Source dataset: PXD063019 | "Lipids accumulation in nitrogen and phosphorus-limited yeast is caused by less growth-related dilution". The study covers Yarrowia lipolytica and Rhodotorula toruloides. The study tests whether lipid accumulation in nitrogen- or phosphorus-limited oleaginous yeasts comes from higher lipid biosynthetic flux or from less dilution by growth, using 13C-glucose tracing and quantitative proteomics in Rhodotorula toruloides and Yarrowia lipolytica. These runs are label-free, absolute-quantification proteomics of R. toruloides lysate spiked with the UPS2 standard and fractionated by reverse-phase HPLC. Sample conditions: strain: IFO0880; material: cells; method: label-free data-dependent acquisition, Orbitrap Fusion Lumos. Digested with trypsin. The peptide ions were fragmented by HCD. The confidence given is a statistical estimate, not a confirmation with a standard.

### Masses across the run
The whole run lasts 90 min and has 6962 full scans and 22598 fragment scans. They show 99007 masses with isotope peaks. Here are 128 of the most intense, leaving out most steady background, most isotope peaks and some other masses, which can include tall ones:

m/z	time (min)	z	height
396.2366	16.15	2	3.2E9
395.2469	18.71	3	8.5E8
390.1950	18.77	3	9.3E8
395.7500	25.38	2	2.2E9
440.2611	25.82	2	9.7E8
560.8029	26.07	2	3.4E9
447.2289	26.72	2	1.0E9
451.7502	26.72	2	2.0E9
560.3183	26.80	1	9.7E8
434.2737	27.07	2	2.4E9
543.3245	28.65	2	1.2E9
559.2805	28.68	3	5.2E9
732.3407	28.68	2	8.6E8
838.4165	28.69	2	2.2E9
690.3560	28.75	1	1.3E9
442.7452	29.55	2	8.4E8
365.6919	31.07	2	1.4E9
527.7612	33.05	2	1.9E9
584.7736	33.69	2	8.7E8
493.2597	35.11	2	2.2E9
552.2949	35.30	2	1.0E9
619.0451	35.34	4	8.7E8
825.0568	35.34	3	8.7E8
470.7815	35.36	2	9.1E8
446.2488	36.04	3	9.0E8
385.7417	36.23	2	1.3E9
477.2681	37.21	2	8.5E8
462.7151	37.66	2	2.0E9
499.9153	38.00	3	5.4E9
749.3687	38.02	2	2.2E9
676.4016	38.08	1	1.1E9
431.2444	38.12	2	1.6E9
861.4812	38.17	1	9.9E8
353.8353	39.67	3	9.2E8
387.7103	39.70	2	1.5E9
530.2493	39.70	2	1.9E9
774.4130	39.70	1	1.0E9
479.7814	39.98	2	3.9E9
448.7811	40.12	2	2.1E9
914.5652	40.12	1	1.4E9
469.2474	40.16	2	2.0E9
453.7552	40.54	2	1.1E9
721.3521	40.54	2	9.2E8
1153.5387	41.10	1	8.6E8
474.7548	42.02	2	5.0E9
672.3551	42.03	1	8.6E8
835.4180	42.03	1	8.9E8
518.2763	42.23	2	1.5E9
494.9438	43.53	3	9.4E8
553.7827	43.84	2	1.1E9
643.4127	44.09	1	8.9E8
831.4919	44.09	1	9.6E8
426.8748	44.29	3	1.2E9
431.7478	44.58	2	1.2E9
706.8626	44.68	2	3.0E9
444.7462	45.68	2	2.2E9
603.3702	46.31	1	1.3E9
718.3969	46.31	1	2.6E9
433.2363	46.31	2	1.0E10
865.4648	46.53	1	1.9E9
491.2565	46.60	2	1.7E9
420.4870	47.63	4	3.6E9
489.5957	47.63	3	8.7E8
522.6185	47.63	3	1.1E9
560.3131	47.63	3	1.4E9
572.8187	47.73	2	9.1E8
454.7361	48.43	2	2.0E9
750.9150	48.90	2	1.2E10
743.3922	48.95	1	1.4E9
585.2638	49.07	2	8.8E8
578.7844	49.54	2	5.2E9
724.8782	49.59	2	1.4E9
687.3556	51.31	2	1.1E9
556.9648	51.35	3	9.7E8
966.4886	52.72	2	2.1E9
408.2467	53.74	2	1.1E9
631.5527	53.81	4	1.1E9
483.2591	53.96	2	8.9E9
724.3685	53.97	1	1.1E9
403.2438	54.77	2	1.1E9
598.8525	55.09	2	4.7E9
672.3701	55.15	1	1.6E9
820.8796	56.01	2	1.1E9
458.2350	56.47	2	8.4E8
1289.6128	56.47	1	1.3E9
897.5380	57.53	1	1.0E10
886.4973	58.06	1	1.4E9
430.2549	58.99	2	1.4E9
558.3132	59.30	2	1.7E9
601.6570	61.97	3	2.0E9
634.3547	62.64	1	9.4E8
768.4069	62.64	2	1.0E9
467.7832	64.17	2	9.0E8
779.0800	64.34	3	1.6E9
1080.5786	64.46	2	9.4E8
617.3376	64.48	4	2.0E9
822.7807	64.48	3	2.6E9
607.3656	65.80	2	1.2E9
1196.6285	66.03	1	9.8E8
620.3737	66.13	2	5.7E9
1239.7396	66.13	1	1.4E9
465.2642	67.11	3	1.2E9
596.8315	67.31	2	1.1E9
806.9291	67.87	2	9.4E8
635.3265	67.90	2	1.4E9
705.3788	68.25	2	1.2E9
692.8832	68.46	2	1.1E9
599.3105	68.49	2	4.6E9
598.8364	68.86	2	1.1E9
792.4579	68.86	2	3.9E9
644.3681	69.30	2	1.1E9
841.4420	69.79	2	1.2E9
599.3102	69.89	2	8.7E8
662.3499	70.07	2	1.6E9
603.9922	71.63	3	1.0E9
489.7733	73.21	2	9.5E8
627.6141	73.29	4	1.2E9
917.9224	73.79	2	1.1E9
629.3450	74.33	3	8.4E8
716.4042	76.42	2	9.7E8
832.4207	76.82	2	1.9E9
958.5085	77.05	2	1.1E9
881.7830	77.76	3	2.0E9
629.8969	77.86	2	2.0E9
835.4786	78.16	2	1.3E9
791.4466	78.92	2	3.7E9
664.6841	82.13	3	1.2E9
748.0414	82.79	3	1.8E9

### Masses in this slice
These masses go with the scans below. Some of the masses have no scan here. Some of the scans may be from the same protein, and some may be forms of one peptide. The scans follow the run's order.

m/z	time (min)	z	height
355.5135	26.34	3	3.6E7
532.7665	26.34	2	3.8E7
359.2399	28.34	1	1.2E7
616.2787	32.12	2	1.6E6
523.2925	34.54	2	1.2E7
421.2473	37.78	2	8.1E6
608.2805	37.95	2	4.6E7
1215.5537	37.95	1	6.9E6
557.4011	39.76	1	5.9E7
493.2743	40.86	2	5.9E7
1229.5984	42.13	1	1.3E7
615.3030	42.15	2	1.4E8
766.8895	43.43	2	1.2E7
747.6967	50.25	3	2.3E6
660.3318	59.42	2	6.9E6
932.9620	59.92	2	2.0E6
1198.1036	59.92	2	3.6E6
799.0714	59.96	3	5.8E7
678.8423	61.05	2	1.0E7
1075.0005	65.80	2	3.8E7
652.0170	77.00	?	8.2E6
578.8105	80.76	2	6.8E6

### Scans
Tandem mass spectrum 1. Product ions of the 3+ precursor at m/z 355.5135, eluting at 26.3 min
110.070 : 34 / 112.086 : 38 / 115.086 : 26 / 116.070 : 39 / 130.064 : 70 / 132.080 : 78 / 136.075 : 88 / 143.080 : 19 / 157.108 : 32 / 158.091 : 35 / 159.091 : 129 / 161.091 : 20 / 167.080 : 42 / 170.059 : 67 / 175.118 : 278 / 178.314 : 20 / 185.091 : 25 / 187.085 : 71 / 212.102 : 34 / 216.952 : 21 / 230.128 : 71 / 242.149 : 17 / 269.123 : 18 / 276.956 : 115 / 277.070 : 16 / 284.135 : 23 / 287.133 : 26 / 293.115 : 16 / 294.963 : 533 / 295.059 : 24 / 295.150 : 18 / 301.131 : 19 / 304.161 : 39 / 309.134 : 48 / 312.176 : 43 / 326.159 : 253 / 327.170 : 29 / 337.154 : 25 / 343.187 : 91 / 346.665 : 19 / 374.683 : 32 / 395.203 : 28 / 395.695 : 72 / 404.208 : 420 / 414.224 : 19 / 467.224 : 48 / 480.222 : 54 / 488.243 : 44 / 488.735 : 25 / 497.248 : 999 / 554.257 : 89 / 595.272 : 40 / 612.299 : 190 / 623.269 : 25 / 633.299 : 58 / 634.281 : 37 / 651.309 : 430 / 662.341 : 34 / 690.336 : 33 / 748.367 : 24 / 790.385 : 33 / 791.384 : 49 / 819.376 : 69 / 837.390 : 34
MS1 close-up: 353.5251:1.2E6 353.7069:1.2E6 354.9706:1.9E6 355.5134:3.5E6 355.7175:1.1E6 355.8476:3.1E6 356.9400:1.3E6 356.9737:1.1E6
Candidate sequences: {"AWRPSYER": "99%"}
Protein: Pre-mRNA-splicing factor CEF1 (FGENESH: predicted gene_3.423, A0A0K3CFY4)
Ions assigned:
  112.086 R-NH3 immonium
  136.075 Y immonium
  157.108 y1-H2O
  158.091 y1-NH3
  159.091 W immonium
  167.080 internal-PS-H2O
  175.118 y1
  185.091 internal-PS
  230.128 a2
  287.133 y2-NH3
  293.115 internal-YE
  304.161 y2
  326.159 y5++
  343.187 internal-WR
  395.203 y6-H2O++
  395.695 y6-NH3++
  404.208 y6++
  414.224 b3
  467.224 y3
  488.243 y7-H2O++
  488.735 y7-NH3++
  497.248 y7++
  554.257 y4
  633.299 y5-H2O
  634.281 y5-NH3
  651.309 y5
  790.385 y6-NH3

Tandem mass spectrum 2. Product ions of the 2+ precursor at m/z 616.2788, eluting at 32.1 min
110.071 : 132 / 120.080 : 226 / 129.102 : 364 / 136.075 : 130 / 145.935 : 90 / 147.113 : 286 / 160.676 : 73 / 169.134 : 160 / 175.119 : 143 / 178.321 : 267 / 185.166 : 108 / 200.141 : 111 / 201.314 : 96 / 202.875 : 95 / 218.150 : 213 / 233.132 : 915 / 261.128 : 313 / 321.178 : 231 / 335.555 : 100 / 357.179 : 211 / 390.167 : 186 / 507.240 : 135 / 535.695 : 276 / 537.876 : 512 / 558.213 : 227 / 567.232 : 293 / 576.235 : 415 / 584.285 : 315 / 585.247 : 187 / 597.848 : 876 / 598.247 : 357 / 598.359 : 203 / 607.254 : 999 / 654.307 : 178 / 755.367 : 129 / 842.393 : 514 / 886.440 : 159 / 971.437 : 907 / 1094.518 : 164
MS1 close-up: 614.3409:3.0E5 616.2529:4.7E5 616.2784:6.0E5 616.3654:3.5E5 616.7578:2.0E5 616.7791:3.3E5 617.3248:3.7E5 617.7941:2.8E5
Candidate sequences: {"M(+15.99)IESTFADSSK": "99%"}
Protein: Peptide hydrolase (FGENESH: predicted gene_6.336, A0A0K3CF20)
Ions assigned:
  120.080 F immonium
  129.102 y1-H2O
  147.113 y1
  233.132 a2
  261.128 b2
  321.178 y3
  390.167 b3
  507.240 y5
  584.285 precursor-CH4SO++
  654.307 y6
  755.367 y7
  842.393 y8
  971.437 y9

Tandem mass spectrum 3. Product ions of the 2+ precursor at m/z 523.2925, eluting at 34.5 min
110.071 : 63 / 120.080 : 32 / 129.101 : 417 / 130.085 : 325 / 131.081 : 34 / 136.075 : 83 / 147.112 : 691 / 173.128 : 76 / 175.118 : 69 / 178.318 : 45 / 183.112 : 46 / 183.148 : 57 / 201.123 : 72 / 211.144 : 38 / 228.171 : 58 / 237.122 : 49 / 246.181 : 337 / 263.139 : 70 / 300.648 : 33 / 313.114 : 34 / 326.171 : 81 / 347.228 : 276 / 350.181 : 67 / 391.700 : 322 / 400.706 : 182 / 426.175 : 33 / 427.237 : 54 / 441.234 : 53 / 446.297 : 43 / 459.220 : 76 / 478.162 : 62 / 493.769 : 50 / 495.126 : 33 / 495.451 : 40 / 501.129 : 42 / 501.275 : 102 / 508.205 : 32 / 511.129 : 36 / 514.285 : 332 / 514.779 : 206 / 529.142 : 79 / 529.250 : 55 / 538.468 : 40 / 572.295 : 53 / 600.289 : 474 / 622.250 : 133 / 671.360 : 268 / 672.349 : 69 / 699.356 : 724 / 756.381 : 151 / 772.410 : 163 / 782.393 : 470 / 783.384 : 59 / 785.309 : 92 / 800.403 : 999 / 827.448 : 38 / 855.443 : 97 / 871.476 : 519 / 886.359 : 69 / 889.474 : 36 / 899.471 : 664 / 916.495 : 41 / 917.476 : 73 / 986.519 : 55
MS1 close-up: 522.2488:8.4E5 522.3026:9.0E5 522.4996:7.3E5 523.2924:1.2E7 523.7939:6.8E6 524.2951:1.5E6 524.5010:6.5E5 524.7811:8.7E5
Candidate sequences: {"REGWAVTVK": "99%"}
Protein: FGENESH: predicted gene_13.232 protein (FGENESH: predicted gene_13.232, A0A0K3CTJ5)
Ions assigned:
  129.101 y1-H2O
  130.085 y1-NH3
  147.112 y1
  173.128 internal-VT-CO
  183.112 internal-VT-H2O
  201.123 internal-VT
  228.171 y2-H2O
  246.181 y2
  300.648 b5++
  347.228 y3
  350.181 b6++
  391.700 b7-H2O++
  400.706 b7++
  441.234 b8-H2O++
  446.297 y4
  514.285 precursor-H2O++
  514.779 precursor-NH3++
  529.250 b4
  572.295 a5
  600.289 b5
  671.360 a6
  699.356 b6
  772.410 a7
  782.393 b7-H2O
  783.384 b7-NH3
  800.403 b7
  871.476 y8-H2O
  889.474 y8
  899.471 b8

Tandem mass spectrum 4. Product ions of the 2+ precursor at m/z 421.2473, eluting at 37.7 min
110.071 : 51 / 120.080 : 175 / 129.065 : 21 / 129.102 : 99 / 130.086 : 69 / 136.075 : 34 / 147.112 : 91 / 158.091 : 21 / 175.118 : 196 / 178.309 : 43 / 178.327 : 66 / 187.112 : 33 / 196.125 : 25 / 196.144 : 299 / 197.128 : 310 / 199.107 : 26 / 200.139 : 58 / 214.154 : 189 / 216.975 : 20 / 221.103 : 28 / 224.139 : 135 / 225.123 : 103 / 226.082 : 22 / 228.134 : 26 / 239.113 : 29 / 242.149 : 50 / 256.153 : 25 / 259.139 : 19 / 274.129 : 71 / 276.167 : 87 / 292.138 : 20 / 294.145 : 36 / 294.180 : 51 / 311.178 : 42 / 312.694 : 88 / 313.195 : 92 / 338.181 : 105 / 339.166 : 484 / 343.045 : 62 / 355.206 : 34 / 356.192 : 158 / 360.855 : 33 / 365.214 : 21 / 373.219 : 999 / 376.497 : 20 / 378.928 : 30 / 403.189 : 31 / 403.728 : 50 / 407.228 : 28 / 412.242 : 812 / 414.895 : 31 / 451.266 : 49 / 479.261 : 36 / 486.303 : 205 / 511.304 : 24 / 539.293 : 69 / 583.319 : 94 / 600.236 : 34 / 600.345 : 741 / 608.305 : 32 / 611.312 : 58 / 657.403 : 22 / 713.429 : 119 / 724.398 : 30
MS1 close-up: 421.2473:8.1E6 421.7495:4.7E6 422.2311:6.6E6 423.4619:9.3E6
Candidate sequences: {"QLNLPTR": "99%"}
Protein: RNA helicase (FGENESH: predicted gene_18.30, A0A0K3CR90)
Ions assigned:
  158.091 y1-NH3
  175.118 y1
  199.107 internal-PT
  200.139 internal-LN-CO
  214.154 a2
  224.139 b2-H2O
  225.123 b2-NH3
  228.134 internal-LN
  242.149 b2
  259.139 y2-NH3
  276.167 y2
  338.181 b3-H2O
  339.166 b3-NH3
  355.206 y3-H2O
  356.192 b3
  373.219 y3
  412.242 precursor-H2O++
  451.266 b4-H2O
  486.303 y4
  583.319 y5-NH3
  600.345 y5
  713.429 y6

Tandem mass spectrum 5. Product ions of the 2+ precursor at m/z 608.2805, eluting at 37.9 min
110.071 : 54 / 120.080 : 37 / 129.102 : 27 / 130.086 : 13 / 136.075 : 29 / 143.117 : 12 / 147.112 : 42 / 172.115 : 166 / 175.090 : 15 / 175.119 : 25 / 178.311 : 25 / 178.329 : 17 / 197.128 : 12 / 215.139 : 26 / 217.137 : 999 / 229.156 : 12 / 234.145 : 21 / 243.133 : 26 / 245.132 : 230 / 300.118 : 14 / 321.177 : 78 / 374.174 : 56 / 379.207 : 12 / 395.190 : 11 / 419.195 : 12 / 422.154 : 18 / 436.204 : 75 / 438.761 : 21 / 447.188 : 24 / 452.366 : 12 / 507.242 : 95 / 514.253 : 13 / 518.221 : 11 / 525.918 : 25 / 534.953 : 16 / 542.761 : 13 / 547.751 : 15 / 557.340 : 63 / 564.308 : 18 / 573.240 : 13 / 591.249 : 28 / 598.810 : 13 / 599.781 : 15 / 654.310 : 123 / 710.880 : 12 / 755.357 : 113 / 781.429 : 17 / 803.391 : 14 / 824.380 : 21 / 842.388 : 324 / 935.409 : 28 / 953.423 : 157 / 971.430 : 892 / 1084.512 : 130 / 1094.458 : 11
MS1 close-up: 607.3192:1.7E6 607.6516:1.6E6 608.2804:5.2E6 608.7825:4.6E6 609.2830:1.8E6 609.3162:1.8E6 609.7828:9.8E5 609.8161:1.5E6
Against scan 2, this peptide measures about 16.00 Da lighter. Shared peaks include that scan's y1, y3, y5, y6, y7, y8 and y9. Moved by the same mass: that scan's b2 to 245.132, b3 to 374.174.
Candidate sequences: {"MIESTFADSSK": "99%"}
Protein: Peptide hydrolase (FGENESH: predicted gene_6.336, A0A0K3CF20)
Ions assigned:
  120.080 F immonium
  129.102 y1-H2O
  130.086 y1-NH3
  147.112 y1
  215.139 internal-IE-CO
  217.137 a2
  234.145 y2
  243.133 internal-IE
  245.132 b2
  321.177 y3
  374.174 b3
  436.204 y4
  507.242 y5
  542.761 y10++
  654.310 y6
  755.357 y7
  824.380 y8-H2O
  842.388 y8
  953.423 y9-H2O
  971.430 y9
  1084.512 y10

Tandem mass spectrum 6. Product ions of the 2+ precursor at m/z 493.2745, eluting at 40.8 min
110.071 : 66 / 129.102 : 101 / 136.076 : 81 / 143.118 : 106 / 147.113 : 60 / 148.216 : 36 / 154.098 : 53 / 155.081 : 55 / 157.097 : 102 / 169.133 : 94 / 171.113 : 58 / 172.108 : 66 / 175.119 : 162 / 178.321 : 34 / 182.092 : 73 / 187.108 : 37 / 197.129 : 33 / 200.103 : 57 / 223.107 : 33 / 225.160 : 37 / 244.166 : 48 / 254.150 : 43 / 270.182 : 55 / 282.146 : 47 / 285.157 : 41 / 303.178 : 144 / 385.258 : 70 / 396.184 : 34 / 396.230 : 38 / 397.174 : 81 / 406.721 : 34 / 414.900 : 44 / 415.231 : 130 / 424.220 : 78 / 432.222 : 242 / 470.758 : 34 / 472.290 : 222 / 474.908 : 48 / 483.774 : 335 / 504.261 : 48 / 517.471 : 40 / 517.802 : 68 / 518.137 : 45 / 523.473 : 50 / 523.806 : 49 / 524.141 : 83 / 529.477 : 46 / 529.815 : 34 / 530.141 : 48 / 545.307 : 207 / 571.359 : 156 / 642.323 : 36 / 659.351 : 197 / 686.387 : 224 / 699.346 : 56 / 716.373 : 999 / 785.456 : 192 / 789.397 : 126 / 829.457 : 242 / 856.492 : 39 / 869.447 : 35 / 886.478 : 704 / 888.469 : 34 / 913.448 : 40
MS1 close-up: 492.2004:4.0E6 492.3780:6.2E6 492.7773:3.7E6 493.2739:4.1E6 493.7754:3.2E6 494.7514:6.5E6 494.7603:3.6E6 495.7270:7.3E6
Candidate sequences: {"VGLGNLEQR": "99%"}
Protein: NADH dehydrogenase [ubiquinone] 1 alpha subcomplex subunit 13 (FGENESH: predicted gene_8.268, A0A0K3CIT1)
Ions assigned:
  129.102 a2
  143.118 internal-GL-CO
  157.097 b2
  171.113 internal-GL
  175.119 y1
  270.182 b3
  285.157 internal-LGN
  303.178 y2
  406.721 y7-NH3++
  415.231 y7++
  424.220 b5-NH3
  432.222 y3
  545.307 y4
  642.323 y5-NH3
  659.351 y5
  699.346 y6-NH3
  716.373 y6
  829.457 y7
  869.447 y8-NH3
  886.478 y8

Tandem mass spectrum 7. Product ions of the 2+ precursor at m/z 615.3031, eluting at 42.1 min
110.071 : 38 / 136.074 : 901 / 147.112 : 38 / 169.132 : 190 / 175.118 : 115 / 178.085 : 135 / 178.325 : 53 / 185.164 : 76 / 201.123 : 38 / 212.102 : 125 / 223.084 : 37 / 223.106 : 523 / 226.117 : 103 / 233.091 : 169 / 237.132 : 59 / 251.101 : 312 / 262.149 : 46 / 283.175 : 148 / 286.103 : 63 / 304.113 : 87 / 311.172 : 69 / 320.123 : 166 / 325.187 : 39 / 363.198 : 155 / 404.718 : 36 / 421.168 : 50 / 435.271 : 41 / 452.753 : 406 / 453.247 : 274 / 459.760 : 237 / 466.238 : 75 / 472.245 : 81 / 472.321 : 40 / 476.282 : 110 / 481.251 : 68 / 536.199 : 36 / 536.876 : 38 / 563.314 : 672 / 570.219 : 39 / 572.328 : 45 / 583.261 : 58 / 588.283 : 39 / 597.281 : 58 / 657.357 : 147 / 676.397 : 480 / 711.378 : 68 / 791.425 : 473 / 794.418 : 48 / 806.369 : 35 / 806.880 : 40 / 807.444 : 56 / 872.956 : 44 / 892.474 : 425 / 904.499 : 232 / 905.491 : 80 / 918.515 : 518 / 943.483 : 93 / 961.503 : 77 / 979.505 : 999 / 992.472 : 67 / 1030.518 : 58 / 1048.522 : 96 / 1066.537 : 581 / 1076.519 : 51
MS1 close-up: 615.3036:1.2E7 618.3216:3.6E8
Candidate sequences: {"YSSTDLSLTSR": "99%"}
Protein: BY PROTMAP: gi|342320687|gb|EGU12626.1| Cholinephosphotransferase [Rhodotorula glutinis ATCC 204091] (FGENESH: predicted gene_1.643, A0A0K3C857)
Ions assigned:
  136.074 Y immonium
  175.118 y1
  201.123 internal-LS
  223.106 a2
  233.091 b2-H2O
  251.101 b2
  262.149 y2
  286.103 internal-STD-H2O
  304.113 internal-STD
  320.123 b3-H2O
  363.198 y3
  421.168 b4-H2O
  476.282 y4
  481.251 y9-H2O++
  536.199 b5-H2O
  563.314 y5
  676.397 y6
  791.425 y7
  892.474 y8
  979.505 y9
  1048.522 y10-H2O
  1066.537 y10

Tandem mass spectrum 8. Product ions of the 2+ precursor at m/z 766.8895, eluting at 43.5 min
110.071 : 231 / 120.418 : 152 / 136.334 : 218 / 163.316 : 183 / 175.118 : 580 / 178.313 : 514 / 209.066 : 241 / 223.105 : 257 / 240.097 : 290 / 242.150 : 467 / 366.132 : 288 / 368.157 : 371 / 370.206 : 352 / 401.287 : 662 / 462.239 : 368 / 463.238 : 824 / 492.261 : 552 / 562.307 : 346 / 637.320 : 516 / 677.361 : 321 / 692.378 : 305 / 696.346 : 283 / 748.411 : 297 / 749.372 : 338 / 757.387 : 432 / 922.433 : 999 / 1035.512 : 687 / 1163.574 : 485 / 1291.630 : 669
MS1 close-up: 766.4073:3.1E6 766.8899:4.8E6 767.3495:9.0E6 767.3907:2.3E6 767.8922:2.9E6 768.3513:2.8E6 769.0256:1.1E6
Candidate sequences: {"IQQQIDDTVGIM(+15.99)R": "99%"}
Protein: ABC efflux transporter (Rt10032_c12g4917, A0A511KKJ5)
Ions assigned:
  175.118 y1
  242.150 b2
  370.206 b3
  492.261 y4
  637.320 y11-H2O++
  692.378 y6
  922.433 y8
  1035.512 y9
  1163.574 y10
  1291.630 y11

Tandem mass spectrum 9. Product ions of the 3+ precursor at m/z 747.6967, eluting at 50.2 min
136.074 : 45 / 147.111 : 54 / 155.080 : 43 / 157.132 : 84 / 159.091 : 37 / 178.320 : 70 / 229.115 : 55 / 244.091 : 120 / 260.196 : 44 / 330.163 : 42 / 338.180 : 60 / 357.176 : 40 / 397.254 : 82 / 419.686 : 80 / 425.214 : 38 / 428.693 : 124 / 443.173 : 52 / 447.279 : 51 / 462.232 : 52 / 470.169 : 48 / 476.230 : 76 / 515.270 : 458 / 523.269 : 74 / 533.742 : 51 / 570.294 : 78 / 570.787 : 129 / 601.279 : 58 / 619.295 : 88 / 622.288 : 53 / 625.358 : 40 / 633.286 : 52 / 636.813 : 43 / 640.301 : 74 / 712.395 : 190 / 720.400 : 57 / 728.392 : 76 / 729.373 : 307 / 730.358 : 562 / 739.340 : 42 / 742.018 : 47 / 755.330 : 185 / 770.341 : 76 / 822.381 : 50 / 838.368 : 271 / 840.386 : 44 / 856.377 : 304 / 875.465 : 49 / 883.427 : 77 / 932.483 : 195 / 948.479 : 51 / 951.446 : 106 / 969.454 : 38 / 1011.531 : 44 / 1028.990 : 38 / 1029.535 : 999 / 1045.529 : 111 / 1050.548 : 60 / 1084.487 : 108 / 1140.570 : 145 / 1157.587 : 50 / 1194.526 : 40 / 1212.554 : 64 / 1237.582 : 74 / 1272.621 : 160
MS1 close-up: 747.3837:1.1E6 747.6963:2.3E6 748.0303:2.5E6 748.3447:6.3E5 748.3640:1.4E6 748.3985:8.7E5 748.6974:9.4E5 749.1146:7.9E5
Candidate sequences: {"AIH(+15.99)SSQDTIDQPGYSLDHIK": "85%"}
Protein: Peptide hydrolase (FGENESH: predicted gene_6.336, A0A0K3CF20)
Ions assigned:
  136.074 Y immonium
  147.111 y1
  155.080 internal-PG
  157.132 a2
  244.091 internal-QD
  260.196 y2
  330.163 internal-DTI
  338.180 b3
  357.176 internal-IDQ
  397.254 y3
  419.686 b8-H2O++
  425.214 b4
  428.693 b8++
  476.230 b9-H2O++
  515.270 y9++
  533.742 b10-H2O++
  570.294 y10-H2O++
  570.787 y10-NH3++
  622.288 b6-H2O
  625.358 y5
  633.286 internal-PGYSLD
  636.813 y11++
  640.301 b6
  712.395 y6
  742.018 precursor-NH3+++
  755.330 b7
  838.368 b8-H2O
  856.377 b8
  875.465 y7
  932.483 y8
  951.446 b9-H2O
  969.454 b9
  1011.531 y9-H2O
  1028.990 y18++
  1029.535 y9
  1084.487 b10
  1140.570 y10-NH3
  1157.587 y10
  1194.526 b11-H2O
  1212.554 b11
  1272.621 y11

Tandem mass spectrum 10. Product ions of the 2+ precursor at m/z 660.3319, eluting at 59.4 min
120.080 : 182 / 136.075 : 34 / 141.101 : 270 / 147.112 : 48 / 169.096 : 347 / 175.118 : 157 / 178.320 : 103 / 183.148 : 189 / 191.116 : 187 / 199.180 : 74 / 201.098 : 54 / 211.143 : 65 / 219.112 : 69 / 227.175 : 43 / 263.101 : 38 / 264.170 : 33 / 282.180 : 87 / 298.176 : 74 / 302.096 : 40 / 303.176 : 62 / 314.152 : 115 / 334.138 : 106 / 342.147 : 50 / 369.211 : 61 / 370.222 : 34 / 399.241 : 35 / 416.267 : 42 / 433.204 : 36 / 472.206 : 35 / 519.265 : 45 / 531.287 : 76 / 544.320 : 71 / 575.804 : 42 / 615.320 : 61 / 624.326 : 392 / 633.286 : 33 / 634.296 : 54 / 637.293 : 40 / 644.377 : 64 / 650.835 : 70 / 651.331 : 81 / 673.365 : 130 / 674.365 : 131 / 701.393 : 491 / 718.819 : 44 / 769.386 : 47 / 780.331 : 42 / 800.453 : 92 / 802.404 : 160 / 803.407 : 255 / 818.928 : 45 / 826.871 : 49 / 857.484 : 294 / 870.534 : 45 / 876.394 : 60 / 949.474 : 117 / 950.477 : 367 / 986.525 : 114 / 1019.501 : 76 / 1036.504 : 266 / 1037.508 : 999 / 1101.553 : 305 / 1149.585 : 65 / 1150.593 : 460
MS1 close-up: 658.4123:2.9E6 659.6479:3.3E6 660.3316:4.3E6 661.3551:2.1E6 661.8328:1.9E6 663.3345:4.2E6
Candidate sequences: {"AFDEGVGLNLER": "99%"}
Protein: Phospholipid-transporting ATPase (AAT19DRAFT_15426, A0A2T0A784)
Ions assigned:
  120.080 F immonium
  175.118 y1
  191.116 a2
  219.112 b2
  302.096 internal-DEG
  334.138 b3
  531.287 y4
  644.377 y5
  651.331 precursor-H2O++
  701.393 y6
  800.453 y7
  857.484 y8
  986.525 y9
  1101.553 y10

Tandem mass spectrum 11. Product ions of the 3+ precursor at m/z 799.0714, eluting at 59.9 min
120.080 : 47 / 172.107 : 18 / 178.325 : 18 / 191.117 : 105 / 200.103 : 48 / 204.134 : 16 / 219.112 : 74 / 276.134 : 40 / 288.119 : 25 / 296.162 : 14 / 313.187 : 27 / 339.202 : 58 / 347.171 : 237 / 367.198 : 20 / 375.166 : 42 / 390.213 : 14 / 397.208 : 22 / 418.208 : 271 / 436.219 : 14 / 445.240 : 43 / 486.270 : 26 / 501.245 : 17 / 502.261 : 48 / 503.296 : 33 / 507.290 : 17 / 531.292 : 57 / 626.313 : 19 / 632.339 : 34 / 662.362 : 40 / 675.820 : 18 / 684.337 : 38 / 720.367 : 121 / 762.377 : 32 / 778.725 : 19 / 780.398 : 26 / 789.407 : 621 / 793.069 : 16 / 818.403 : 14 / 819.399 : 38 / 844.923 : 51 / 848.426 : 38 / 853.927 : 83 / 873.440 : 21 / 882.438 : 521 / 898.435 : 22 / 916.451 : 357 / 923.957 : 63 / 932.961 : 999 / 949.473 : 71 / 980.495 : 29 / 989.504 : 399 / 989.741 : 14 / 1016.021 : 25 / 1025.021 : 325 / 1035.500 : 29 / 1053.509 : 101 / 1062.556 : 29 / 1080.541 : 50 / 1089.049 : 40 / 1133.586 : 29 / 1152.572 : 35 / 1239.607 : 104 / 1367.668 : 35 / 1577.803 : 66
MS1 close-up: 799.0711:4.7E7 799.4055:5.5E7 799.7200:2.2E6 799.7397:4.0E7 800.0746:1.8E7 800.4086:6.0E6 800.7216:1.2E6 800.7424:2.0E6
Candidate sequences: {"AFQAITGEPLQSVHPGPYGPGSGK": "99%"}
Protein: 60s ribosomal protein l7 (AAT19DRAFT_13756, A0A2T0ACG3)
Ions assigned:
  120.080 F immonium
  172.107 internal-QA-CO
  191.117 a2
  200.103 internal-QA
  204.134 y2
  219.112 b2
  276.134 internal-FQ
  288.119 internal-TGE
  313.187 internal-QAI
  339.202 internal-PLQ
  347.171 b3
  375.166 internal-GPYG
  390.213 a4
  397.208 internal-GEPL
  418.208 b4
  445.240 y5
  502.261 y6
  503.296 a5
  531.292 b5
  632.339 b6
  662.362 internal-PLQSVH
  675.820 y14-NH3++
  684.337 y14++
  762.377 y8
  780.398 b15-NH3++
  789.407 y16++
  793.069 precursor-H2O+++
  818.403 b8
  819.399 y9
  844.923 y17-H2O++
  853.927 y17++
  873.440 y18-H2O++
  882.438 y18++
  898.435 b9-NH3
  916.451 y10
  923.957 y19-H2O++
  932.961 y19++
  980.495 y20-H2O++
  989.504 y20++
  1025.021 y21++
  1035.500 y11-H2O
  1053.509 y11
  1080.541 y22-NH3++
  1089.049 y22++
  1152.572 y12
  1239.607 y13
  1367.668 y14
  1577.803 y16

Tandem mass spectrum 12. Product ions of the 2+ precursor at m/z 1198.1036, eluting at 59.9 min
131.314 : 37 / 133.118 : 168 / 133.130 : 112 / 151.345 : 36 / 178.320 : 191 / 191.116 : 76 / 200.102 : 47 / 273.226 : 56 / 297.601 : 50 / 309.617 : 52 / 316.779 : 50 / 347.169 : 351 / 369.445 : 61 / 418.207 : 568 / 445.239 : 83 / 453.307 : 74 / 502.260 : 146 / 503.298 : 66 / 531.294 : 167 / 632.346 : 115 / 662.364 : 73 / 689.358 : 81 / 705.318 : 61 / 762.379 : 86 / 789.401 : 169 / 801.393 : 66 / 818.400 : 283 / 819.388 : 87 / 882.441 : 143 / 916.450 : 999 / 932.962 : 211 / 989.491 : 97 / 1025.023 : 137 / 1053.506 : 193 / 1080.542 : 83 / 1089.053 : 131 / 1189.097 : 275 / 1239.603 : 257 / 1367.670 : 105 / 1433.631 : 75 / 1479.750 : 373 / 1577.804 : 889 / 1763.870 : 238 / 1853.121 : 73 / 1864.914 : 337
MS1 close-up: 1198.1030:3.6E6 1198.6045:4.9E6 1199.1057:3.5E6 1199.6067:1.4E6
The same neutral mass as scan 11, in a different charge state and at about the same time. The peaks in common include that scan's y14, y16, y16++, y18++, y19++, y20++, y21++ and y22++.
Candidate sequences: {"AFQAITGEPLQSVHPGPYGPGSGK": "99%"}
Protein: 60s ribosomal protein l7 (AAT19DRAFT_13756, A0A2T0ACG3)
Ions assigned:
  191.116 a2
  200.102 internal-QA
  347.169 b3
  418.207 b4
  445.239 y5
  502.260 y6
  503.298 a5
  531.294 b5
  632.346 b6
  662.364 internal-PLQSVH
  689.358 b7
  762.379 y8
  789.401 y16++
  818.400 b8
  819.388 y9
  882.441 y18++
  916.450 y10
  932.962 y19++
  989.491 y20++
  1025.023 y21++
  1053.506 y11
  1080.542 y22-NH3++
  1089.053 y22++
  1189.097 precursor-H2O++
  1239.603 y13
  1367.670 y14
  1479.750 b14
  1577.804 y16
  1763.870 y18
  1864.914 y19

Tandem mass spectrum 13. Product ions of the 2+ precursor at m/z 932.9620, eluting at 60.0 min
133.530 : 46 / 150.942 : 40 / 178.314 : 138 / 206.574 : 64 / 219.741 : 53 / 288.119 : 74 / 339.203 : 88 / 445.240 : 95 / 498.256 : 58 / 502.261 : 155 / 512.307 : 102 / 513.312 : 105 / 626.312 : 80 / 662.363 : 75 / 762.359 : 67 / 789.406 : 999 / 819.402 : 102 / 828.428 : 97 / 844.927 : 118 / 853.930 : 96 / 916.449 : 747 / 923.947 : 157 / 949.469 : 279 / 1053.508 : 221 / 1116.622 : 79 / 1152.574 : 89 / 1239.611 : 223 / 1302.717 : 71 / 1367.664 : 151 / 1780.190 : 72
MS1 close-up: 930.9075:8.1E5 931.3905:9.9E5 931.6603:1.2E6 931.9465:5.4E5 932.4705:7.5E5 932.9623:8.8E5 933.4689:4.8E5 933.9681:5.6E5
Against scan 11, the neutral mass is about 530.28 Da lighter. The two peak together, so the shorter may have broken off the longer in the ion source. Recurring here: scan 11's y9, y10, y11, y12, y13, y14, y16++ and y17++. Moved by the same mass: scan 11's b8 to 288.119 (b3 here).
Candidate sequences: {"TGEPLQSVHPGPYGPGSGK": "99%"}
Protein: 60s ribosomal protein l7 (AAT19DRAFT_13756, A0A2T0ACG3)
Ions assigned:
  288.119 b3
  339.203 internal-PLQ
  445.240 y5
  498.256 b5
  502.261 y6
  626.312 b6
  662.363 internal-PLQSVH
  789.406 y16++
  819.402 y9
  844.927 y17-H2O++
  853.930 y17++
  916.449 y10
  923.947 precursor-H2O++
  949.469 b9
  1053.508 y11
  1152.574 y12
  1239.611 y13
  1367.664 y14

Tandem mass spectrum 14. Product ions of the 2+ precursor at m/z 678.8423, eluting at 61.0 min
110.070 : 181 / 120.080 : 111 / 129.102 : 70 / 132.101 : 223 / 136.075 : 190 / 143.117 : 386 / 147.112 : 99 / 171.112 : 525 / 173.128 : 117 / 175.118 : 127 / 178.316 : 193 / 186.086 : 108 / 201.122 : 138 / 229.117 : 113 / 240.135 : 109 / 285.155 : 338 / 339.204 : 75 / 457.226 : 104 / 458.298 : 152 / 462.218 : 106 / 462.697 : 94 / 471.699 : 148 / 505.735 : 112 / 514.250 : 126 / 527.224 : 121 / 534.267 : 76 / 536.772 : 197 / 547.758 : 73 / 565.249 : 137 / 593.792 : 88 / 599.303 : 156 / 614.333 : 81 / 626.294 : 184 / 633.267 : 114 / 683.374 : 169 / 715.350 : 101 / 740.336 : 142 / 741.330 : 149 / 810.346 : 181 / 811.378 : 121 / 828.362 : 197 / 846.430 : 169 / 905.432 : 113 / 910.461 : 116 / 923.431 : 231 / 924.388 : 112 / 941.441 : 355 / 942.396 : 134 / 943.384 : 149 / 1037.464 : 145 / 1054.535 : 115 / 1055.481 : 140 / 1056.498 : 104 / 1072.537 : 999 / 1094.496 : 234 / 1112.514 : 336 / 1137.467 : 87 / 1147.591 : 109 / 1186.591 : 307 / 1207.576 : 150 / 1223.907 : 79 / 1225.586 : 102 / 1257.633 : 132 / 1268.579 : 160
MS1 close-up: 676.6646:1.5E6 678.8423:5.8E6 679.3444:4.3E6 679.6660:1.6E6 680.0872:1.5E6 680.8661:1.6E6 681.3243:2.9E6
Candidate sequences: {"VANPEYHVDSIL": "99%"}
Protein: BY PROTMAP: gi|342320437|gb|EGU12377.1| Transducin family protein/WD-40 repeat family protein [Rhodotorula glutinis ATCC 204091] (FGENESH: predicted gene_7.357, A0A0K3CLM5)
Ions assigned:
  110.070 H immonium
  132.101 y1
  136.075 Y immonium
  143.117 a2
  171.112 b2
  173.128 internal-SI-CO
  186.086 internal-AN
  201.122 internal-SI
  285.155 b3
  527.224 internal-PEYH
  536.772 y9++
  547.758 b10-H2O++
  593.792 y10++
  626.294 internal-PEYHV
  683.374 y6
  811.378 b7
  846.430 y7
  1054.535 y9-H2O
  1072.537 y9
  1094.496 b10-H2O
  1112.514 b10
  1186.591 y10
  1207.576 b11-H2O
  1225.586 b11
  1257.633 y11

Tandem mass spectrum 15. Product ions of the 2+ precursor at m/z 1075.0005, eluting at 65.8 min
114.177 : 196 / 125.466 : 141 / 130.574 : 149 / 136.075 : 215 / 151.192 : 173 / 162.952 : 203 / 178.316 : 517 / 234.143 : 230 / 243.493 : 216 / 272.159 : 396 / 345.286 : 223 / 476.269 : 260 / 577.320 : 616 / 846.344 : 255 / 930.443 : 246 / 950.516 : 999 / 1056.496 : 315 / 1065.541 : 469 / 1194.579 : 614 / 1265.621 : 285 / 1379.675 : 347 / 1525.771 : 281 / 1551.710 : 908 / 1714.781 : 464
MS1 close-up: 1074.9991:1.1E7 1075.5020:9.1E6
Candidate sequences: {"GLTYYGDNAEDPYITLESK": "99%"}
Protein: a variant or close relative of BY PROTMAP: gi|342320437|gb|EGU12377.1| Transducin family protein/WD-40 repeat family protein [Rhodotorula glutinis ATCC 204091] (FGENESH: predicted gene_7.357, A0A0K3CLM5)
Ions assigned:
  136.075 Y immonium
  234.143 y2
  272.159 b3
  476.269 y4
  577.320 y5
  950.516 y8
  1065.541 y9
  1194.579 y10
  1265.621 y11
  1379.675 y12
  1551.710 y14
  1714.781 y15

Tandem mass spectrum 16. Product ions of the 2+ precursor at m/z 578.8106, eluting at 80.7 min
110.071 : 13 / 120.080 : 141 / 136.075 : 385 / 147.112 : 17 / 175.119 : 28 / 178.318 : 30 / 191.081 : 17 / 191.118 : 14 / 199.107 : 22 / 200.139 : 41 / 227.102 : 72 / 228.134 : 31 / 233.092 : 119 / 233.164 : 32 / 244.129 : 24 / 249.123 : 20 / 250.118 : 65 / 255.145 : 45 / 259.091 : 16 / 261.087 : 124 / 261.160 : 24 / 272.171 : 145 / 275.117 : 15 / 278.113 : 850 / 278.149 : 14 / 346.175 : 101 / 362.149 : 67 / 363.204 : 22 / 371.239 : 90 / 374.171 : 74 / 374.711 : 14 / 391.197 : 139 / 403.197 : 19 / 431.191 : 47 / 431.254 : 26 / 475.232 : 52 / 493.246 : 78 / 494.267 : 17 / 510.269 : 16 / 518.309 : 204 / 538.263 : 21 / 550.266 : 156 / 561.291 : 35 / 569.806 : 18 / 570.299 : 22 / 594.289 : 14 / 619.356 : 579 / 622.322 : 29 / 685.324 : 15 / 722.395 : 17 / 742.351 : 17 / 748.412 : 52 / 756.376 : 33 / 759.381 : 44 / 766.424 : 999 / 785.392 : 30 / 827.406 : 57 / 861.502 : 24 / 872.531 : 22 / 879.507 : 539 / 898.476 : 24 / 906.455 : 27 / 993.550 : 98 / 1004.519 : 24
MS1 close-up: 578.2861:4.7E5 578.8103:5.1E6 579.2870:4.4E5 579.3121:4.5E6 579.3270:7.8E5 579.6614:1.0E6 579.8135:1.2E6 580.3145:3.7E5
Candidate sequences: {"YNIFTFVPR": "99%"}
Protein: Phospholipid-transporting ATPase (AAT19DRAFT_15426, A0A2T0A784)
Ions assigned:
  120.080 F immonium
  136.075 Y immonium
  175.119 y1
  200.139 internal-NI-CO
  228.134 internal-NI
  233.164 internal-IF-CO
  249.123 internal-FT
  250.118 a2
  255.145 y2-NH3
  261.087 b2-NH3
  261.160 internal-IF
  272.171 y2
  278.113 b2
  363.204 a3
  371.239 y3
  374.171 b3-NH3
  374.711 y6-H2O++
  391.197 b3
  431.254 y7-H2O++
  510.269 a4
  518.309 y4
  538.263 b4
  569.806 precursor-H2O++
  570.299 precursor-NH3++
  619.356 y5
  748.412 y6-H2O
  766.424 y6
  861.502 y7-H2O
  879.507 y7
  993.550 y8

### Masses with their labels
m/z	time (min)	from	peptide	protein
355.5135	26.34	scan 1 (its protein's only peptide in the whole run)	AWRPSYER	Pre-mRNA-splicing factor CEF1 (A0A0K3CFY4) (rests on one peptide)
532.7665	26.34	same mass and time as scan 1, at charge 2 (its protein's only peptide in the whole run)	AWRPSYER	Pre-mRNA-splicing factor CEF1 (A0A0K3CFY4) (rests on one peptide)
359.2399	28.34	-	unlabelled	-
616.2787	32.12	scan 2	M(+15.99)IESTFADSSK	Peptide hydrolase (A0A0K3CF20)
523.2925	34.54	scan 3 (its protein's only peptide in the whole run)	REGWAVTVK	FGENESH: predicted gene_13.232 protein (A0A0K3CTJ5) (rests on one peptide)
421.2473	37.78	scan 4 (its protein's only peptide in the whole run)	QLNLPTR	RNA helicase (A0A0K3CR90) (rests on one peptide)
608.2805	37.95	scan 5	MIESTFADSSK	Peptide hydrolase (A0A0K3CF20)
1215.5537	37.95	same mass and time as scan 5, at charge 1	MIESTFADSSK	Peptide hydrolase (A0A0K3CF20)
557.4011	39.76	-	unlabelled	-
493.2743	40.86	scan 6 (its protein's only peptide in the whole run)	VGLGNLEQR	NADH dehydrogenase [ubiquinone] 1 alpha subcomplex subunit 13 (A0A0K3CIT1) (rests on one peptide)
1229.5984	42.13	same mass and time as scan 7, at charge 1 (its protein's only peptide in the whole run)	YSSTDLSLTSR	BY PROTMAP: gi|342320687|gb|EGU12626.1| Cholinephosphotransferase [Rhodotorula glutinis ATCC 204091] (A0A0K3C857) (rests on one peptide)
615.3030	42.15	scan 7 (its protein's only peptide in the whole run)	YSSTDLSLTSR	BY PROTMAP: gi|342320687|gb|EGU12626.1| Cholinephosphotransferase [Rhodotorula glutinis ATCC 204091] (A0A0K3C857) (rests on one peptide)
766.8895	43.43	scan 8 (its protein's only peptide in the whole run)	IQQQIDDTVGIM(+15.99)R	ABC efflux transporter (A0A511KKJ5) (rests on one peptide)
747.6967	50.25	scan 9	AIH(+15.99)SSQDTIDQPGYSLDHIK	Peptide hydrolase (A0A0K3CF20)
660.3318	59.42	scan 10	AFDEGVGLNLER	Phospholipid-transporting ATPase (A0A2T0A784)
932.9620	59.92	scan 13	TGEPLQSVHPGPYGPGSGK	60s ribosomal protein l7 (A0A2T0ACG3)
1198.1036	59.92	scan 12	AFQAITGEPLQSVHPGPYGPGSGK	60s ribosomal protein l7 (A0A2T0ACG3)
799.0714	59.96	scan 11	AFQAITGEPLQSVHPGPYGPGSGK	60s ribosomal protein l7 (A0A2T0ACG3)
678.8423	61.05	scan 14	VANPEYHVDSIL	BY PROTMAP: gi|342320437|gb|EGU12377.1| Transducin family protein/WD-40 repeat family protein [Rhodotorula glutinis ATCC 204091] (A0A0K3CLM5)
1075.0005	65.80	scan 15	GLTYYGDNAEDPYITLESK	a variant or close relative of BY PROTMAP: gi|342320437|gb|EGU12377.1| Transducin family protein/WD-40 repeat family protein [Rhodotorula glutinis ATCC 204091] (A0A0K3CLM5)
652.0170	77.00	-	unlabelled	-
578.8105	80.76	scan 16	YNIFTFVPR	Phospholipid-transporting ATPase (A0A2T0A784)

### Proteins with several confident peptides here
- Scans 2, 5 and 9: 2 peptides of Peptide hydrolase (FGENESH: predicted gene_6.336, A0A0K3CF20). These scans cover residues 376-406 of its 783 residues.
- Scans 10 and 16: 2 peptides of Phospholipid-transporting ATPase (AAT19DRAFT_15426, A0A2T0A784). These scans cover residues 106-114 and 1532-1543 of its 1638 residues.
- Scans 11, 12 and 13: 2 peptides of 60s ribosomal protein l7 (AAT19DRAFT_13756, A0A2T0ACG3). These scans cover residues 175-198 of its 330 residues.
- Scans 14 and 15: 2 peptides of BY PROTMAP: gi|342320437|gb|EGU12377.1| Transducin family protein/WD-40 repeat family protein [Rhodotorula glutinis ATCC 204091] (FGENESH: predicted gene_7.357, A0A0K3CLM5) or of its close relatives.